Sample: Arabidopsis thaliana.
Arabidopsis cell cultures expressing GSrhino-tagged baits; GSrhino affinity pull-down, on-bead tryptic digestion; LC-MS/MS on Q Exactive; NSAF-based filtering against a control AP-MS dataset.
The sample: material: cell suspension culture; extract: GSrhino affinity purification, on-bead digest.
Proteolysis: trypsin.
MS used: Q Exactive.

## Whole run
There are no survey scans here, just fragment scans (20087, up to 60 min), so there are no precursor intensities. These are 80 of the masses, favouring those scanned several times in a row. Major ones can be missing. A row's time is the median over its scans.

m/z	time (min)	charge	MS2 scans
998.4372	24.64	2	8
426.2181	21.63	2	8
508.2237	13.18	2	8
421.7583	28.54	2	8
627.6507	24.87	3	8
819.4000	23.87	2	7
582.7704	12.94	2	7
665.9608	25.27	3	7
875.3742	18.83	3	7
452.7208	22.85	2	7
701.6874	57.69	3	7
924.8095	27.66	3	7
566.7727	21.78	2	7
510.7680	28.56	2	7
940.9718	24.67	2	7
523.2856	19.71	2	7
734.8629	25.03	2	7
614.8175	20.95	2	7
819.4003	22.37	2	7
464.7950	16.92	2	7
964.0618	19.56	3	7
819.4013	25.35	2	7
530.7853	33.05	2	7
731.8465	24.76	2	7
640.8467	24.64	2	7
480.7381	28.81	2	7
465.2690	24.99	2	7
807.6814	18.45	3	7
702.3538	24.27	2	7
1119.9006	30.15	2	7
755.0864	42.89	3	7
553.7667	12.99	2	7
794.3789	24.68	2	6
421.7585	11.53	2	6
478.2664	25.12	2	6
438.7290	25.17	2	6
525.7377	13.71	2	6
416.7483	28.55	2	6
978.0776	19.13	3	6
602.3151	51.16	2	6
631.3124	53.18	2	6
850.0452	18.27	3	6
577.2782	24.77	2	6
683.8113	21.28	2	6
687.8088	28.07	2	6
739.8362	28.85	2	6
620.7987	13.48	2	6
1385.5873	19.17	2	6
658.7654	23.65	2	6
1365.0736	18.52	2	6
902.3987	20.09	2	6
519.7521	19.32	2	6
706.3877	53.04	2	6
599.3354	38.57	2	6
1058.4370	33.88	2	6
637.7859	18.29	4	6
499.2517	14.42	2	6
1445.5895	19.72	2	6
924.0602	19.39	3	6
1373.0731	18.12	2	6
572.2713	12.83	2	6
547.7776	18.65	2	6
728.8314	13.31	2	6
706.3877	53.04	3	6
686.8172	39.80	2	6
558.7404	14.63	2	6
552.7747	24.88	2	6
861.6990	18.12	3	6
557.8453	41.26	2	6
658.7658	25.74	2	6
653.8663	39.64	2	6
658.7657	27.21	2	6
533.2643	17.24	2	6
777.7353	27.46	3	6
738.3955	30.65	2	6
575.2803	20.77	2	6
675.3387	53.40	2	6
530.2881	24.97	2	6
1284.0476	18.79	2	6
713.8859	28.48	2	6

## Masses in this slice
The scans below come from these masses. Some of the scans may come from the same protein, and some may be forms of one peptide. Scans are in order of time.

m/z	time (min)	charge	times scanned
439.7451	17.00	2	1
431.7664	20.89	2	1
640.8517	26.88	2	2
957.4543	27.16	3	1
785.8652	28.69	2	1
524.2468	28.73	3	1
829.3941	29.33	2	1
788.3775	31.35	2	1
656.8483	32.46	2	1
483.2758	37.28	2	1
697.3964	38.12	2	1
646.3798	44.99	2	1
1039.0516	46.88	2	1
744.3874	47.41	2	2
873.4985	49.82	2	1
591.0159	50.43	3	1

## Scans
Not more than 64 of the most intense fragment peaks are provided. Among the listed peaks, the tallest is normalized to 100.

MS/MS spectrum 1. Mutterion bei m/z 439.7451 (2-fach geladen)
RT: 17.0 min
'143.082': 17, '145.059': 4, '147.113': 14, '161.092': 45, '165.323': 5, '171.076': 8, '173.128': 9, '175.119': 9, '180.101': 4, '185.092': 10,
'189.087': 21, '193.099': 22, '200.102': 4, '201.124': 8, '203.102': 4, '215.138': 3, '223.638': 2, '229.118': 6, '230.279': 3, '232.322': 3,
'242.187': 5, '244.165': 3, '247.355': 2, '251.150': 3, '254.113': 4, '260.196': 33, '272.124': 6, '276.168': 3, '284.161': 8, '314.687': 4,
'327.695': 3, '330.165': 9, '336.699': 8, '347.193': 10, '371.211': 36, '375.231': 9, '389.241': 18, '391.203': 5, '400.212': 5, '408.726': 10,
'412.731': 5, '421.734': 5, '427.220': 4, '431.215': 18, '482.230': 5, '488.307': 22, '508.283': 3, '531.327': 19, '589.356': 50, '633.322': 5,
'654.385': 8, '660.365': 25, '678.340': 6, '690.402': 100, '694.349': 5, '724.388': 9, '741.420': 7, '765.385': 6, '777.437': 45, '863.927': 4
Call: TTSLSEIK (98%)
Source protein: FCS-Like Zinc finger 5 (FLZ5, Q8VY80) (or a close relative)
Labelled peaks: 147.113 [y1]; 185.092 [b2-H2O]; 203.102 [b2]; 242.187 [y2-H2O]; 260.196 [y2]; 272.124 [b3-H2O]; 330.165 [int(LSE)]; 389.241 [y3]; 589.356 [y5]; 777.437 [y7]

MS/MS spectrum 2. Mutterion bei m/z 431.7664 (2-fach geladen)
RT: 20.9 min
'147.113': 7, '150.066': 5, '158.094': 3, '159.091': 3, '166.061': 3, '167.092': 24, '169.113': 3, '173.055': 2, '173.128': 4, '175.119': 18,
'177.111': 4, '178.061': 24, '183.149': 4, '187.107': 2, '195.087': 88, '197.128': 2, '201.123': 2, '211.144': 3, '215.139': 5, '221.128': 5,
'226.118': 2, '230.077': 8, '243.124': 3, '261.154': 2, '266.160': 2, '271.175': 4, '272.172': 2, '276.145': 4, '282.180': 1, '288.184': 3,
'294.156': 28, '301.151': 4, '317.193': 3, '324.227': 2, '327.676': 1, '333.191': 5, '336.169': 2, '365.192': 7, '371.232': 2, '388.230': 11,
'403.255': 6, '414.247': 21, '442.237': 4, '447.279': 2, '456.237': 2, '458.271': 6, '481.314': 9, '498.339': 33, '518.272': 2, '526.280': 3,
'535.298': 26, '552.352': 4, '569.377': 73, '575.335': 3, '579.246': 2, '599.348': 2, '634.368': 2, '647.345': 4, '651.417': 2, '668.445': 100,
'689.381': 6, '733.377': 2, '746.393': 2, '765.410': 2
Call: GHVAPLLR (99%)
Source protein: Pumilio homolog 24 (APUM24, Q9LRZ3)
Labelled peaks: 158.094 [y1-NH3]; 167.092 [a2]; 175.119 [y1]; 183.149 [int(PL-CO)]; 195.087 [b2]; 211.144 [int(PL)]; 266.160 [a3]; 271.175 [y2-NH3]; 276.145 [b3-H2O]; 282.180 [int(APL)]; 294.156 [b3]; 324.227 [int(PLL)]; 365.192 [b4]; 403.255 [y7++]; 481.314 [y4-NH3]; 498.339 [y4]; 552.352 [y5-NH3]; 569.377 [y5]; 575.335 [b6]; 651.417 [y6-NH3]; 668.445 [y6]
Apparently also in the isolation window: GGDVFAAAR, charge 2, m/z 432.22; its peaks: 230.077 [b3]; 317.193 [y3]; 388.230 [y4]; 535.298 [y5]; 634.368 [y6]

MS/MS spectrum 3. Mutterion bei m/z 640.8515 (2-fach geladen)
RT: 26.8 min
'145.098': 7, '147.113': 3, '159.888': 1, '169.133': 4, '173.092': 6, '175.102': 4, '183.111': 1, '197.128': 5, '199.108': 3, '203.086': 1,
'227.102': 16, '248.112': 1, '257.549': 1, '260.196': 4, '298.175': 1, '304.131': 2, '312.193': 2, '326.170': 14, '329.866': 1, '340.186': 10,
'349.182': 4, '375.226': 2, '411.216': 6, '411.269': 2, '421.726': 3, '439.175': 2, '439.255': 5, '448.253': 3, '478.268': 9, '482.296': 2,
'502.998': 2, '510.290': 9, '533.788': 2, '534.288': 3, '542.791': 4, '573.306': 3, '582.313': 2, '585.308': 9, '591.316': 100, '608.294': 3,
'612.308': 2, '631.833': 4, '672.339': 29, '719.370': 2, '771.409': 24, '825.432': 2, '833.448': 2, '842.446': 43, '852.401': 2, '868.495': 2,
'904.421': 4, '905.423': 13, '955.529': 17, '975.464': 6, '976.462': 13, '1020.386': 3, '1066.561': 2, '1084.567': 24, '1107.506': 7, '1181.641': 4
Call: VPEIAVSHVSSR (99%)
Source protein: Pumilio homolog 24 (APUM24, Q9LRZ3)
Labelled peaks: 169.133 [a2]; 197.128 [b2]; 199.108 [int(PE-CO)]; 227.102 [int(PE)]; 298.175 [a3]; 326.170 [b3]; 340.186 [int(PEI)]; 349.182 [y3]; 421.726 [y8++]; 439.255 [b4]; 448.253 [y4]; 478.268 [y9++]; 482.296 [a5]; 510.290 [b5]; 533.788 [y10-H2O++]; 542.791 [y10++]; 582.313 [y11-H2O++]; 585.308 [y5]; 591.316 [y11++]; 672.339 [y6]; 771.409 [y7]; 833.448 [b8]; 842.446 [y8]; 955.529 [y9]; 1066.561 [y10-H2O]; 1084.567 [y10]
Apparently also in the isolation window: TAMAGEDVEDIK, charge 2, m/z 639.80; its peaks: 147.113 [y1]; 173.092 [b2]; 260.196 [y2]; 304.131 [b3]; 375.226 [y3]; 904.421 [y8]; 975.464 [y9]

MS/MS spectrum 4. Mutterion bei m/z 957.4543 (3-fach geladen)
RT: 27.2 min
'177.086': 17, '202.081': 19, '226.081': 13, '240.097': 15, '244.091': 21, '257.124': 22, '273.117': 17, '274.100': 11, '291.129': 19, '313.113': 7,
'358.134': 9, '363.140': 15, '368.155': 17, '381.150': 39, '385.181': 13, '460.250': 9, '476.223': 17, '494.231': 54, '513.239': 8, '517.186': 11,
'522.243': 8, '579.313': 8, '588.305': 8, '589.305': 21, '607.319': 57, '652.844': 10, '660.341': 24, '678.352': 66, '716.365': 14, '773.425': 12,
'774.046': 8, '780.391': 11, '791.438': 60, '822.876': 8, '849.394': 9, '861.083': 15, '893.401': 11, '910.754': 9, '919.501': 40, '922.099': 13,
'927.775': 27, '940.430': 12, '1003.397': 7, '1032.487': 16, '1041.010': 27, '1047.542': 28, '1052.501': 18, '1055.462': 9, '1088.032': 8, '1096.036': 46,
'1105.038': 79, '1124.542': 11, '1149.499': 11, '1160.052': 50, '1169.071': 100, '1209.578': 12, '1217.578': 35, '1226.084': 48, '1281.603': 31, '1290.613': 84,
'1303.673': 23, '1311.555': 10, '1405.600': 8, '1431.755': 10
Call: ENHLLALQQQQQQQQHQQQNENSA (99%)
Source protein: At1g29350/F15D2_27 (Q8W0Z3)
Labelled peaks: 177.086 [y2]; 202.081 [int(NS)]; 226.081 [b2-H2O]; 244.091 [b2]; 257.124 [int(QQ)]; 273.117 [y3-H2O]; 274.100 [y3-NH3]; 291.129 [y3]; 358.134 [int(NEN)]; 363.140 [b3-H2O]; 381.150 [b3]; 385.181 [int(QQQ)]; 460.250 [b8++]; 476.223 [b4-H2O]; 494.231 [b4]; 513.239 [int(QQQQ)]; 517.186 [y5-NH3]; 522.243 [int(QQQH)]; 588.305 [b10++]; 589.305 [b5-H2O]; 607.319 [b5]; 660.341 [b6-H2O]; 678.352 [b6]; 716.365 [b12++]; 773.425 [b7-H2O]; 780.391 [b13++]; 791.438 [b7]; 919.501 [b8]; 1032.487 [b17-NH3++]; 1041.010 [b17++]; 1047.542 [b9]; 1096.036 [b18-H2O++]; 1105.038 [b18++]; 1160.052 [b19-H2O++]; 1169.071 [b19++]; 1217.578 [b20-NH3++]; 1226.084 [b20++]; 1281.603 [b21-H2O++]; 1290.613 [b21++]; 1303.673 [b11]; 1311.555 [y11]

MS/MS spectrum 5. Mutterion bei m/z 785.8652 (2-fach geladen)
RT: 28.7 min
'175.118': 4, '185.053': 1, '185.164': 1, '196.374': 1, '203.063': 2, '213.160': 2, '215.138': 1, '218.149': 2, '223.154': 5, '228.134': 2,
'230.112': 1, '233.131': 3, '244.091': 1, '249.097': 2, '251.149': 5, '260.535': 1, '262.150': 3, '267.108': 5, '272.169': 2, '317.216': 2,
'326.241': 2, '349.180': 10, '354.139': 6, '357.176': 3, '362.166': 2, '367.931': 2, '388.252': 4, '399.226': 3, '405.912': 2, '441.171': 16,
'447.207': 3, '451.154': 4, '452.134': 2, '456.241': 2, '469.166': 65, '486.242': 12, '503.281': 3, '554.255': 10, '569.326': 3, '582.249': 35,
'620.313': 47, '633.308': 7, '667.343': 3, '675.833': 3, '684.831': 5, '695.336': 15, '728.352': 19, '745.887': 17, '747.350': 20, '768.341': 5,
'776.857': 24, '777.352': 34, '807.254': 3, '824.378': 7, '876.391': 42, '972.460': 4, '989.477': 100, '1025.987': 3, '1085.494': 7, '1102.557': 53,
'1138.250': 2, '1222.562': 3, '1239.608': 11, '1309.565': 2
Call: DSEHILENFHSSR (99%)
Source protein: Pumilio homolog 24 (APUM24, Q9LRZ3)
Labelled peaks: 175.118 [y1]; 185.053 [b2-H2O]; 203.063 [b2]; 223.154 [int(HI-CO)]; 244.091 [int(EN)]; 249.097 [int(EH-H2O)]; 251.149 [int(HI)]; 262.150 [y2]; 267.108 [int(EH)]; 349.180 [y3]; 354.139 [int(SEH)]; 357.176 [int(LEN)]; 441.171 [a4]; 451.154 [b4-H2O]; 469.166 [b4]; 486.242 [y4]; 554.255 [a5]; 582.249 [b5]; 620.313 [y10++]; 633.308 [y5]; 667.343 [a6]; 675.833 [y11-H2O++]; 684.831 [y11++]; 695.336 [b6]; 728.352 [y12++]; 747.350 [y6]; 776.857 [prec-H2O++]; 777.352 [prec-NH3++]; 824.378 [b7]; 876.391 [y7]; 972.460 [y8-NH3]; 989.477 [y8]; 1085.494 [b9]; 1102.557 [y9]; 1222.562 [b10]; 1239.608 [y10]; 1309.565 [b11]

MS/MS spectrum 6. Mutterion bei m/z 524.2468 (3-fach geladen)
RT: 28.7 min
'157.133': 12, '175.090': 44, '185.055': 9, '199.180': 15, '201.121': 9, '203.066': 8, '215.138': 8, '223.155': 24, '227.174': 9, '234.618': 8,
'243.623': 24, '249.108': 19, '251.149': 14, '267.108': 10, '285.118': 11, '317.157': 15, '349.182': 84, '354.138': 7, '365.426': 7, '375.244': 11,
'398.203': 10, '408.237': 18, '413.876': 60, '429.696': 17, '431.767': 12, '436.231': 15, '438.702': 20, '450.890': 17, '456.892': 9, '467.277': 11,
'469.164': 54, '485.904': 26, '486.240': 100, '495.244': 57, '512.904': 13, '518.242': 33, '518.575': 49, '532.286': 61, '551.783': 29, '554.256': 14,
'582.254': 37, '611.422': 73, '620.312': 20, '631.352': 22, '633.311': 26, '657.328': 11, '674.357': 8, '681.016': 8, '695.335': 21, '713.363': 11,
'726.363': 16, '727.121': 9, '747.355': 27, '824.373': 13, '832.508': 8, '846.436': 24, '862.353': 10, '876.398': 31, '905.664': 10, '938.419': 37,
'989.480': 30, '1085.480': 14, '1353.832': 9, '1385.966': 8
The same neutral mass as scan 5, in a different charge state and at about the same time. Shared peaks include scan 5's b9, y3, y4, y5, y6, y7, y8 and y10++.
Call: DSEHILENFHSSR (99%)
Source protein: Pumilio homolog 24 (APUM24, Q9LRZ3)
Labelled peaks: 185.055 [b2-H2O]; 199.180 [int(IL-CO)]; 203.066 [b2]; 223.155 [int(HI-CO)]; 227.174 [int(IL)]; 234.618 [y4-H2O++]; 243.623 [y4++]; 251.149 [int(HI)]; 267.108 [int(EH)]; 317.157 [y5++]; 349.182 [y3]; 354.138 [int(SEH)]; 413.876 [y10+++]; 429.696 [y7-H2O++]; 438.702 [y7++]; 456.892 [y11+++]; 469.164 [b4]; 485.904 [y12+++]; 486.240 [y4]; 495.244 [y8++]; 518.242 [prec-H2O+++]; 518.575 [prec-NH3+++]; 551.783 [y9++]; 554.256 [a5]; 582.254 [b5]; 620.312 [y10++]; 633.311 [y5]; 695.335 [b6]; 747.355 [y6]; 824.373 [b7]; 876.398 [y7]; 938.419 [b8]; 989.480 [y8]; 1085.480 [b9]

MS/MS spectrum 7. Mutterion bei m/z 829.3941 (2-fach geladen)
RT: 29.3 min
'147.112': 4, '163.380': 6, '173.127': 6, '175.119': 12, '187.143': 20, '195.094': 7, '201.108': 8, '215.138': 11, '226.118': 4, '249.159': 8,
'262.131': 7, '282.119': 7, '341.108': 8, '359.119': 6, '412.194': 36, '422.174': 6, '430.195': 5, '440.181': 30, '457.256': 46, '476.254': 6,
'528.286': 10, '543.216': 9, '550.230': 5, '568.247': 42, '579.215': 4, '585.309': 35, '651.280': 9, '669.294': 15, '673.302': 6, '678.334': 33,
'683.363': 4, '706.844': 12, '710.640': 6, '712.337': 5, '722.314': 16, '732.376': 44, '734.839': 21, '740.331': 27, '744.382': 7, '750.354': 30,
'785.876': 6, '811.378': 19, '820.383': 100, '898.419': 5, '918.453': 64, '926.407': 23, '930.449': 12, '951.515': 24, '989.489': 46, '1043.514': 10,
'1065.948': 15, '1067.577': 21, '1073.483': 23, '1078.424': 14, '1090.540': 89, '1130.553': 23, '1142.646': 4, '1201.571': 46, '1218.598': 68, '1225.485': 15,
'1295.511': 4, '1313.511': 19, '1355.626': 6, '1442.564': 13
Call: SASGHQTAWFGAPGQR (99%)
Source protein: At1g29350/F15D2_27 (Q8W0Z3)
Labelled peaks: 175.119 [y1]; 226.118 [int(GAP)]; 282.119 [int(SGH)]; 412.194 [a5]; 422.174 [b5-H2O]; 440.181 [b5]; 457.256 [y4]; 528.286 [y5]; 550.230 [b6-H2O]; 568.247 [b6]; 585.309 [y6]; 651.280 [b7-H2O]; 669.294 [b7]; 678.334 [y12++]; 706.844 [y13++]; 712.337 [a8]; 722.314 [b8-H2O]; 732.376 [y7]; 740.331 [b8]; 750.354 [y14++]; 785.876 [y15++]; 820.383 [prec-H2O++]; 898.419 [a9]; 918.453 [y8]; 926.407 [b9]; 989.489 [y9]; 1073.483 [b10]; 1090.540 [y10]; 1201.571 [y11-NH3]; 1218.598 [y11]; 1355.626 [b14]

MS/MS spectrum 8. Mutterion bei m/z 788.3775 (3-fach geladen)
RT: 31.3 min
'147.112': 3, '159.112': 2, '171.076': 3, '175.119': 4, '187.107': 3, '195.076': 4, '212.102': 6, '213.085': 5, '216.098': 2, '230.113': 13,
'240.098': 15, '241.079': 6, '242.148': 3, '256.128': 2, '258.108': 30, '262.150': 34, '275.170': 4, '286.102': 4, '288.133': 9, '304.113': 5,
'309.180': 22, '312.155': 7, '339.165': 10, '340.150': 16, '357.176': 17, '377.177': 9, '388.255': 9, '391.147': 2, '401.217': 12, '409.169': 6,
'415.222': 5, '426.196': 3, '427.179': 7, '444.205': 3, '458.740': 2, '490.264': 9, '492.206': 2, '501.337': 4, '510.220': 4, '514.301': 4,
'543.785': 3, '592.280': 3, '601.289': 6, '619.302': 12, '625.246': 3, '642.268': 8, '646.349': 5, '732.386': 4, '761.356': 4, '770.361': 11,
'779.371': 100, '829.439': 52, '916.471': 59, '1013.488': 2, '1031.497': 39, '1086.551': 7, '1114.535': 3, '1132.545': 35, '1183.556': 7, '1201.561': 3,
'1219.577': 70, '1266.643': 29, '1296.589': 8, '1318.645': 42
Call: no peptide assigned
Some peaks fit a peptide that may have been co-isolated: QEVSTDSPIELDSR, charge 2, m/z 788.38; its peaks: 175.119 [y1]; 258.108 [b2]; 262.150 [y2]; 357.176 [b3]; 377.177 [y3]; 490.264 [y4]; 619.302 [y5]; 732.386 [y6]; 829.439 [y7]; 916.471 [y8]; 1031.497 [y9]; 1132.545 [y10]; 1219.577 [y11]; 1318.645 [y12]

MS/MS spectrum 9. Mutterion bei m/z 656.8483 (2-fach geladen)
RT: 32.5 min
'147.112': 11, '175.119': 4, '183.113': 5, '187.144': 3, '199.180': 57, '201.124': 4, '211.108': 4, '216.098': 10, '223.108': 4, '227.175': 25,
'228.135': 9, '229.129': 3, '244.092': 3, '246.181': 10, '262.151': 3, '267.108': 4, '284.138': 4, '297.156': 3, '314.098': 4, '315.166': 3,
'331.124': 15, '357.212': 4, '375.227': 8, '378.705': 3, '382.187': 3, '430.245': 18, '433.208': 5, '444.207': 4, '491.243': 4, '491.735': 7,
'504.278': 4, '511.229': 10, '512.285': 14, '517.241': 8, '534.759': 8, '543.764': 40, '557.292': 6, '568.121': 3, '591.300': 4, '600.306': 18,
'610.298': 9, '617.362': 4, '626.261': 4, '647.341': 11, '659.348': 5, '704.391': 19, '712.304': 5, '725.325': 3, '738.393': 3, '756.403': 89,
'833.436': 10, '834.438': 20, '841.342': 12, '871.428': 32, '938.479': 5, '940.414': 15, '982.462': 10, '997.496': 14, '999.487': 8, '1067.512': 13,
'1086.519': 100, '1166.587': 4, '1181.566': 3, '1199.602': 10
Call: LLSQDPFHEVK (99%)
Source protein: At1g29350/F15D2_27 (Q8W0Z3)
Labelled peaks: 147.112 [y1]; 183.113 [int(LS-H2O)]; 199.180 [a2]; 201.124 [int(LS)]; 216.098 [int(SQ)]; 227.175 [b2]; 244.092 [int(QD)]; 246.181 [y2]; 267.108 [int(HE)]; 331.124 [int(SQD)]; 357.212 [y3-H2O]; 375.227 [y3]; 378.705 [y6++]; 382.187 [int(PFH)]; 444.207 [int(LSQD)]; 491.243 [y8-H2O++]; 491.735 [y8-NH3++]; 511.229 [int(PFHE)]; 512.285 [y4]; 534.759 [y9-H2O++]; 543.764 [y9++]; 557.292 [b5]; 591.300 [y10-H2O++]; 600.306 [y10++]; 610.298 [int(PFHEV)]; 659.348 [y5]; 738.393 [y6-H2O]; 756.403 [y6]; 871.428 [y7]; 938.479 [b8]; 982.462 [y8-NH3]; 999.487 [y8]; 1067.512 [b9]; 1086.519 [y9]; 1166.587 [b10]; 1199.602 [y10]
Apparently also in the isolation window: LNSYESLELSR, charge 2, m/z 655.83; its peaks: 175.119 [y1]; 228.135 [b2]; 262.151 [y2]; 315.166 [b3]; 504.278 [y4]; 617.362 [y5]; 704.391 [y6]; 833.436 [y7]

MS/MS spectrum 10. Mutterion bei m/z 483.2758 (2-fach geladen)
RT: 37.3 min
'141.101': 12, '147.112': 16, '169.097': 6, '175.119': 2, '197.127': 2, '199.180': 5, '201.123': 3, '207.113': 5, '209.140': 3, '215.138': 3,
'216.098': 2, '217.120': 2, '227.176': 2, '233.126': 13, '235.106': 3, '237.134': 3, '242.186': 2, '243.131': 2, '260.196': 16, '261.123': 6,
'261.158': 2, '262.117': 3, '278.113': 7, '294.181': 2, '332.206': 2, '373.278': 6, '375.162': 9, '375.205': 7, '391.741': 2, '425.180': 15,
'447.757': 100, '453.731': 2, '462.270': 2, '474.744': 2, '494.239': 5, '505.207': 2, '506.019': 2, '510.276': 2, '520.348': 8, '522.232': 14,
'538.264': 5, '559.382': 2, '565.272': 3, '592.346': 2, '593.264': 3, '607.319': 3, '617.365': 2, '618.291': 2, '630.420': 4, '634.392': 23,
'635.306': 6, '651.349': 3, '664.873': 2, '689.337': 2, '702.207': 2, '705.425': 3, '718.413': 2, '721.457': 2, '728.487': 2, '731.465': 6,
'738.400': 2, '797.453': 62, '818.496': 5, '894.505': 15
Call: APYNFIIK (99%)
Source protein: Large ribosomal subunit protein uL5m (RPL5, P42793)
Labelled peaks: 141.101 [a2]; 147.112 [y1]; 169.097 [b2]; 199.180 [int(II-CO)]; 227.176 [int(II)]; 233.126 [int(PY-CO)]; 242.186 [y2-H2O]; 260.196 [y2]; 261.123 [int(PY)]; 261.158 [int(FI)]; 262.117 [int(NF)]; 278.113 [int(YN)]; 373.278 [y3]; 375.205 [int(NFI)]; 425.180 [int(YNF)]; 447.757 [y7++]; 520.348 [y4]; 522.232 [int(PYNF)]; 538.264 [int(YNFI)]; 565.272 [a5]; 593.264 [b5]; 617.365 [y5-NH3]; 634.392 [y5]; 797.453 [y6]; 894.505 [y7]

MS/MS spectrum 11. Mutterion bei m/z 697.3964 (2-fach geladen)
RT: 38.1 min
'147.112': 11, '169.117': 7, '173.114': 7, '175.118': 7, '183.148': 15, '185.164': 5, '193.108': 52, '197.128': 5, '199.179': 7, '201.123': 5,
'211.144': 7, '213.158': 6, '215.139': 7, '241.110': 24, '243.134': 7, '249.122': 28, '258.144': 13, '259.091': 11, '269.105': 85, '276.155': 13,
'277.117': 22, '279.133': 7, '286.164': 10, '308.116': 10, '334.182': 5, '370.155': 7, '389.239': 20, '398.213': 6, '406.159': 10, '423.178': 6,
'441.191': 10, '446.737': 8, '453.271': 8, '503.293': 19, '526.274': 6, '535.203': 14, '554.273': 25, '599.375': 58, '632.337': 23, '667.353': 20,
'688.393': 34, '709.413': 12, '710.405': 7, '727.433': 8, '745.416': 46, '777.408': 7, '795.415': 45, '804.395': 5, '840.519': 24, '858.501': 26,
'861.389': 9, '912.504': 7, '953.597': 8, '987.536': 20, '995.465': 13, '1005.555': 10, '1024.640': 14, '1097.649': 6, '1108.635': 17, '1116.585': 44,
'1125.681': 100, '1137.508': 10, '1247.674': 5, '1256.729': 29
Call: HMTAIIQPILEK (99%)
Source protein: Pumilio homolog 24 (APUM24, Q9LRZ3)
Labelled peaks: 147.112 [y1]; 183.148 [int(PI-CO)]; 211.144 [int(PI)]; 215.139 [int(LE-CO)]; 241.110 [a2]; 243.134 [int(LE)]; 258.144 [y2-H2O]; 269.105 [b2]; 276.155 [y2]; 334.182 [b6++]; 370.155 [b3]; 389.239 [y3]; 398.213 [b7++]; 423.178 [b4-H2O]; 441.191 [b4]; 446.737 [b8++]; 453.271 [int(PILE)]; 554.273 [b5]; 599.375 [y5]; 667.353 [b6]; 688.393 [prec-H2O++]; 709.413 [y6-H2O]; 710.405 [y6-NH3]; 727.433 [y6]; 777.408 [b7-H2O]; 795.415 [b7]; 840.519 [y7]; 953.597 [y8]; 987.536 [b9-H2O]; 1005.555 [b9]; 1024.640 [y9]; 1125.681 [y10]; 1247.674 [b11]; 1256.729 [y11]

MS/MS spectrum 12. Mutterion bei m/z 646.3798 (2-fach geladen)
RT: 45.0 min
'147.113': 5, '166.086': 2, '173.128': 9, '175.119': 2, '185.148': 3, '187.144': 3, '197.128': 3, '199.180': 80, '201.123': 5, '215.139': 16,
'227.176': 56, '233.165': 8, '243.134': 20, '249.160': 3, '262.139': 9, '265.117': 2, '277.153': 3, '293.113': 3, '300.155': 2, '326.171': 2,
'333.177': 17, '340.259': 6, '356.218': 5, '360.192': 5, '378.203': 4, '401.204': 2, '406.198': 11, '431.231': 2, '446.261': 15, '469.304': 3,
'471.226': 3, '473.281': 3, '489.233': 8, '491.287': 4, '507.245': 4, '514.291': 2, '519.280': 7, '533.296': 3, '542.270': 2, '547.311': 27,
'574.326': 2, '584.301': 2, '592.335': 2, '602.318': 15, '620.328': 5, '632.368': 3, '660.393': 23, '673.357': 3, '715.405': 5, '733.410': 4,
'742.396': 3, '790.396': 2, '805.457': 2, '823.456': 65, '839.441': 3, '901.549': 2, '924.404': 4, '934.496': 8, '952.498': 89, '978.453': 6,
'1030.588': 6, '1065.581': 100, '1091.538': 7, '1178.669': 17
Call: LLIEYLTIADK (99%)
Source protein: Pumilio homolog 24 (APUM24, Q9LRZ3)
Labelled peaks: 147.113 [y1]; 187.144 [int(LT-CO)]; 197.128 [int(LT-H2O)]; 199.180 [a2]; 215.139 [int(LT)]; 227.176 [b2]; 243.134 [int(IE)]; 249.160 [int(YL-CO)]; 262.139 [y2]; 265.117 [int(EY-CO)]; 277.153 [int(YL)]; 293.113 [int(EY)]; 300.155 [int(IAD)]; 333.177 [y3]; 340.259 [b3]; 356.218 [int(LIE)]; 360.192 [int(YLT-H2O)]; 378.203 [int(YLT)]; 401.204 [int(TIAD)]; 406.198 [int(IEY)]; 446.261 [y4]; 469.304 [b4]; 491.287 [int(YLTI)]; 507.245 [int(EYLT)]; 519.280 [int(LIEY)]; 533.296 [y9++]; 547.311 [y5]; 632.368 [b5]; 660.393 [y6]; 823.456 [y7]; 934.496 [y8-H2O]; 952.498 [y8]; 1065.581 [y9]; 1178.669 [y10]

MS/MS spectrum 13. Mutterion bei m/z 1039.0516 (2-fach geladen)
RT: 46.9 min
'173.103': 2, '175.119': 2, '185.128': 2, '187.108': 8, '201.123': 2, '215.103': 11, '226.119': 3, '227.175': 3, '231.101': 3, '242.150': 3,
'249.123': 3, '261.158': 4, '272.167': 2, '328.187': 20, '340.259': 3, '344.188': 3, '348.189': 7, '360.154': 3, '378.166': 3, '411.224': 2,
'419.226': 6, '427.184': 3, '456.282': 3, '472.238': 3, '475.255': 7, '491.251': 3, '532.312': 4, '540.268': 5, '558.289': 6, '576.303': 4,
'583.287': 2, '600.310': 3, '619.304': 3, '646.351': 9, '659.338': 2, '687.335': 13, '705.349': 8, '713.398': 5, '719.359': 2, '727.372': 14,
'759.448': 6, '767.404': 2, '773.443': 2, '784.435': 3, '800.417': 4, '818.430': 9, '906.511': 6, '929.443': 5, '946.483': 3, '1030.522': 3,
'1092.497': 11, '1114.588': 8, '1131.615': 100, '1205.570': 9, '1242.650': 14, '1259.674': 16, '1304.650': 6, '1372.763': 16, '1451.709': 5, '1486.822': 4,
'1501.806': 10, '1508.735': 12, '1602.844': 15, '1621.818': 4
Call: DVLFTELQPQFLNLASNK (99%)
Source protein: Pumilio homolog 24 (APUM24, Q9LRZ3)
Labelled peaks: 185.128 [int(LA)]; 187.108 [a2]; 215.103 [b2]; 226.119 [int(QP)]; 242.150 [int(LQ)]; 249.123 [int(FT)]; 261.158 [y2]; 328.187 [b3]; 348.189 [y3]; 360.154 [int(FTE-H2O)]; 378.166 [int(FTE)]; 419.226 [y4]; 472.238 [int(TELQ)]; 475.255 [b4]; 491.251 [int(LFTE)]; 532.312 [y5]; 558.289 [b5-H2O]; 576.303 [b5]; 600.310 [int(PQFLN)]; 646.351 [y6]; 687.335 [b6-H2O]; 705.349 [b6]; 713.398 [int(PQFLNL)]; 759.448 [y7]; 800.417 [b7-H2O]; 818.430 [b7]; 906.511 [y8]; 946.483 [b8]; 1114.588 [y10-NH3]; 1131.615 [y10]; 1242.650 [y11-NH3]; 1259.674 [y11]; 1372.763 [y12]; 1501.806 [y13]; 1602.844 [y14]

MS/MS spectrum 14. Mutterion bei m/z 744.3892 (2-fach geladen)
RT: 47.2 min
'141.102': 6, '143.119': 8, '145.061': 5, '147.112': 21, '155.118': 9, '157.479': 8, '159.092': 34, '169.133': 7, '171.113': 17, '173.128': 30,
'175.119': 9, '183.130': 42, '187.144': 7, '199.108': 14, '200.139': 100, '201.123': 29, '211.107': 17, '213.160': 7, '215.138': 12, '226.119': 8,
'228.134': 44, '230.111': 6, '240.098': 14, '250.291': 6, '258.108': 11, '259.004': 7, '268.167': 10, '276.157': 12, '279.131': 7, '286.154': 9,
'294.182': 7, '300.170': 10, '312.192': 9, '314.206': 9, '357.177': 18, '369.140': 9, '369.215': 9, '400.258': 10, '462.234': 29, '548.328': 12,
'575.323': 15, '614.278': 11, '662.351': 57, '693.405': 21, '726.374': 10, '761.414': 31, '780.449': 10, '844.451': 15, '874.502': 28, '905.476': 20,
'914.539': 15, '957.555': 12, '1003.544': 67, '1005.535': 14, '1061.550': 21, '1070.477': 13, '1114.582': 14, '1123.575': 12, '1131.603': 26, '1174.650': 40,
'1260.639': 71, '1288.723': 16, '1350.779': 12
Call: NLEQELVSLWEK (99%)
Source protein: Pumilio homolog 24 (APUM24, Q9LRZ3)
Labelled peaks: 147.112 [y1]; 159.092 [immonium W]; 173.128 [int(SL-CO)]; 200.139 [a2]; 201.123 [int(SL)]; 211.107 [b2-NH3]; 213.160 [int(LV)]; 228.134 [b2]; 230.111 [int(EQ-CO)]; 240.098 [int(EQ-H2O)]; 258.108 [int(EQ)]; 276.157 [y2]; 300.170 [int(LW)]; 357.177 [b3]; 462.234 [y3]; 575.323 [y4]; 614.278 [b5]; 662.351 [y5]; 761.414 [y6]; 874.502 [y7]; 1003.544 [y8]; 1114.582 [y9-NH3]; 1131.603 [y9]; 1260.639 [y10]

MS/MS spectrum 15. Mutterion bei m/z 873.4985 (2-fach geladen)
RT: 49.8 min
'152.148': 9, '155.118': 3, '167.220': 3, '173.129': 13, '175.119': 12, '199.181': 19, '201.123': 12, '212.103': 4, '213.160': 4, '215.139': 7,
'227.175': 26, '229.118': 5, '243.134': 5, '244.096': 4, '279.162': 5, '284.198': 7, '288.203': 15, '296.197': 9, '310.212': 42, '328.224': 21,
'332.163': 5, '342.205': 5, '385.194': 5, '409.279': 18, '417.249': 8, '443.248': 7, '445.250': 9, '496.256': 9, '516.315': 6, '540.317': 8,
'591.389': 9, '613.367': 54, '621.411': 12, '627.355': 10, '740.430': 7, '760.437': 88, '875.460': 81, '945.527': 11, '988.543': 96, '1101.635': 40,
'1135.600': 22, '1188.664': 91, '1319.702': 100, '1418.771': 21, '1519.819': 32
Call: ILTVMSLLDFPVEIR (99%)
Source protein: Large ribosomal subunit protein uL5m (RPL5, P42793)
Labelled peaks: 173.129 [int(TV-CO)]; 175.119 [y1]; 199.181 [a2]; 201.123 [int(TV)]; 215.139 [int(LT)]; 227.175 [b2]; 229.118 [int(LD)]; 243.134 [int(EI)]; 288.203 [y2]; 310.212 [b3-H2O]; 328.224 [b3]; 332.163 [int(TVM)]; 342.205 [int(LLD)]; 409.279 [b4-H2O]; 417.249 [y3]; 445.250 [int(LTVM)]; 516.315 [y4]; 540.317 [b5-H2O]; 613.367 [y5]; 627.355 [b6-H2O]; 760.437 [y6]; 875.460 [y7]; 988.543 [y8]; 1101.635 [y9]; 1188.664 [y10]; 1319.702 [y11]; 1418.771 [y12]; 1519.819 [y13]

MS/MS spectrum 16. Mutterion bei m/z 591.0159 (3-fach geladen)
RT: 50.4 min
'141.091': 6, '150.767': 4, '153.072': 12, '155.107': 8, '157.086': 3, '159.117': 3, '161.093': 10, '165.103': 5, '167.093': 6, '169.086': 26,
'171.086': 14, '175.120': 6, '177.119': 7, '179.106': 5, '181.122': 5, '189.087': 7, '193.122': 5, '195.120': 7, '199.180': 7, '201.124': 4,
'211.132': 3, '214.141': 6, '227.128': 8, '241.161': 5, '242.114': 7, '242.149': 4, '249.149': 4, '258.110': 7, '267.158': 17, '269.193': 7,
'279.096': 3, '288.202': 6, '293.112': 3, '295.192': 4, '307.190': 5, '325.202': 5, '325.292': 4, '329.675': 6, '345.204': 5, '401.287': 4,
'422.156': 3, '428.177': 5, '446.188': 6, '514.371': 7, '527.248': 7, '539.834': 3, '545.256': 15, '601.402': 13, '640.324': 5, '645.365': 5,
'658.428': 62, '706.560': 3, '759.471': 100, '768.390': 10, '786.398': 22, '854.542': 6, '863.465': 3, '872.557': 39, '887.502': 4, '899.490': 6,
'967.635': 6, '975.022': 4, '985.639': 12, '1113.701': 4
Call: TSAADVLQLLTGSLLLR (99%)
Source protein: Pumilio homolog 24 (APUM24, Q9LRZ3)
Labelled peaks: 161.093 [a2]; 175.120 [y1]; 189.087 [b2]; 201.124 [int(SL)]; 242.114 [b3-H2O]; 242.149 [int(LQ)]; 258.110 [int(AAD)]; 288.202 [y2]; 401.287 [y3]; 428.177 [b5-H2O]; 446.188 [b5]; 514.371 [y4]; 527.248 [b6-H2O]; 545.256 [b6]; 601.402 [y5]; 640.324 [b7-H2O]; 658.428 [y6]; 759.471 [y7]; 768.390 [b8-H2O]; 786.398 [b8]; 854.542 [y8-H2O]; 872.557 [y8]; 899.490 [b9]; 967.635 [y9-H2O]; 985.639 [y9]; 1113.701 [y10]

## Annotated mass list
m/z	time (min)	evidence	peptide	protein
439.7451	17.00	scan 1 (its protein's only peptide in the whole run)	TTSLSEIK	FLZ5 (or a close relative) (rests on one peptide)
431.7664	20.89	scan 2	GHVAPLLR	APUM24
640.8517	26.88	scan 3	VPEIAVSHVSSR	APUM24
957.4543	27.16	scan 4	ENHLLALQQQQQQQQHQQQNENSA	At1g29350/F15D2_27 (Q8W0Z3)
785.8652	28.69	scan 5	DSEHILENFHSSR	APUM24
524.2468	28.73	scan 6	DSEHILENFHSSR	APUM24
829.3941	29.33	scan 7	SASGHQTAWFGAPGQR	At1g29350/F15D2_27 (Q8W0Z3)
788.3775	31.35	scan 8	no label	-
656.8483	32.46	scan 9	LLSQDPFHEVK	At1g29350/F15D2_27 (Q8W0Z3)
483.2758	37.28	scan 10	APYNFIIK	RPL5
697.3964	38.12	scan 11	HMTAIIQPILEK	APUM24
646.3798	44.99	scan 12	LLIEYLTIADK	APUM24
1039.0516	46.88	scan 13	DVLFTELQPQFLNLASNK	APUM24
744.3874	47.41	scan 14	NLEQELVSLWEK	APUM24
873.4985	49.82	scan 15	ILTVMSLLDFPVEIR	RPL5
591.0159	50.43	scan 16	TSAADVLQLLTGSLLLR	APUM24

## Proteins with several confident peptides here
- Scans 2, 3, 5, 6, 11, 12, 13, 14 and 16: 8 peptides of Pumilio homolog 24 (APUM24, Q9LRZ3). These scans cover residues 86-97, 123-134, 149-166, 193-200, 263-274, 285-312 and 555-567 of its 641 residues.
- Scans 4, 7 and 9: 3 peptides of At1g29350/F15D2_27 (Q8W0Z3). These scans cover residues 57-67, 176-191 and 705-728 of its 832 residues.
- Scans 10 and 15: 2 peptides of Large ribosomal subunit protein uL5m (RPL5, P42793). These scans cover residues 40-47 and 109-123 of its 185 residues.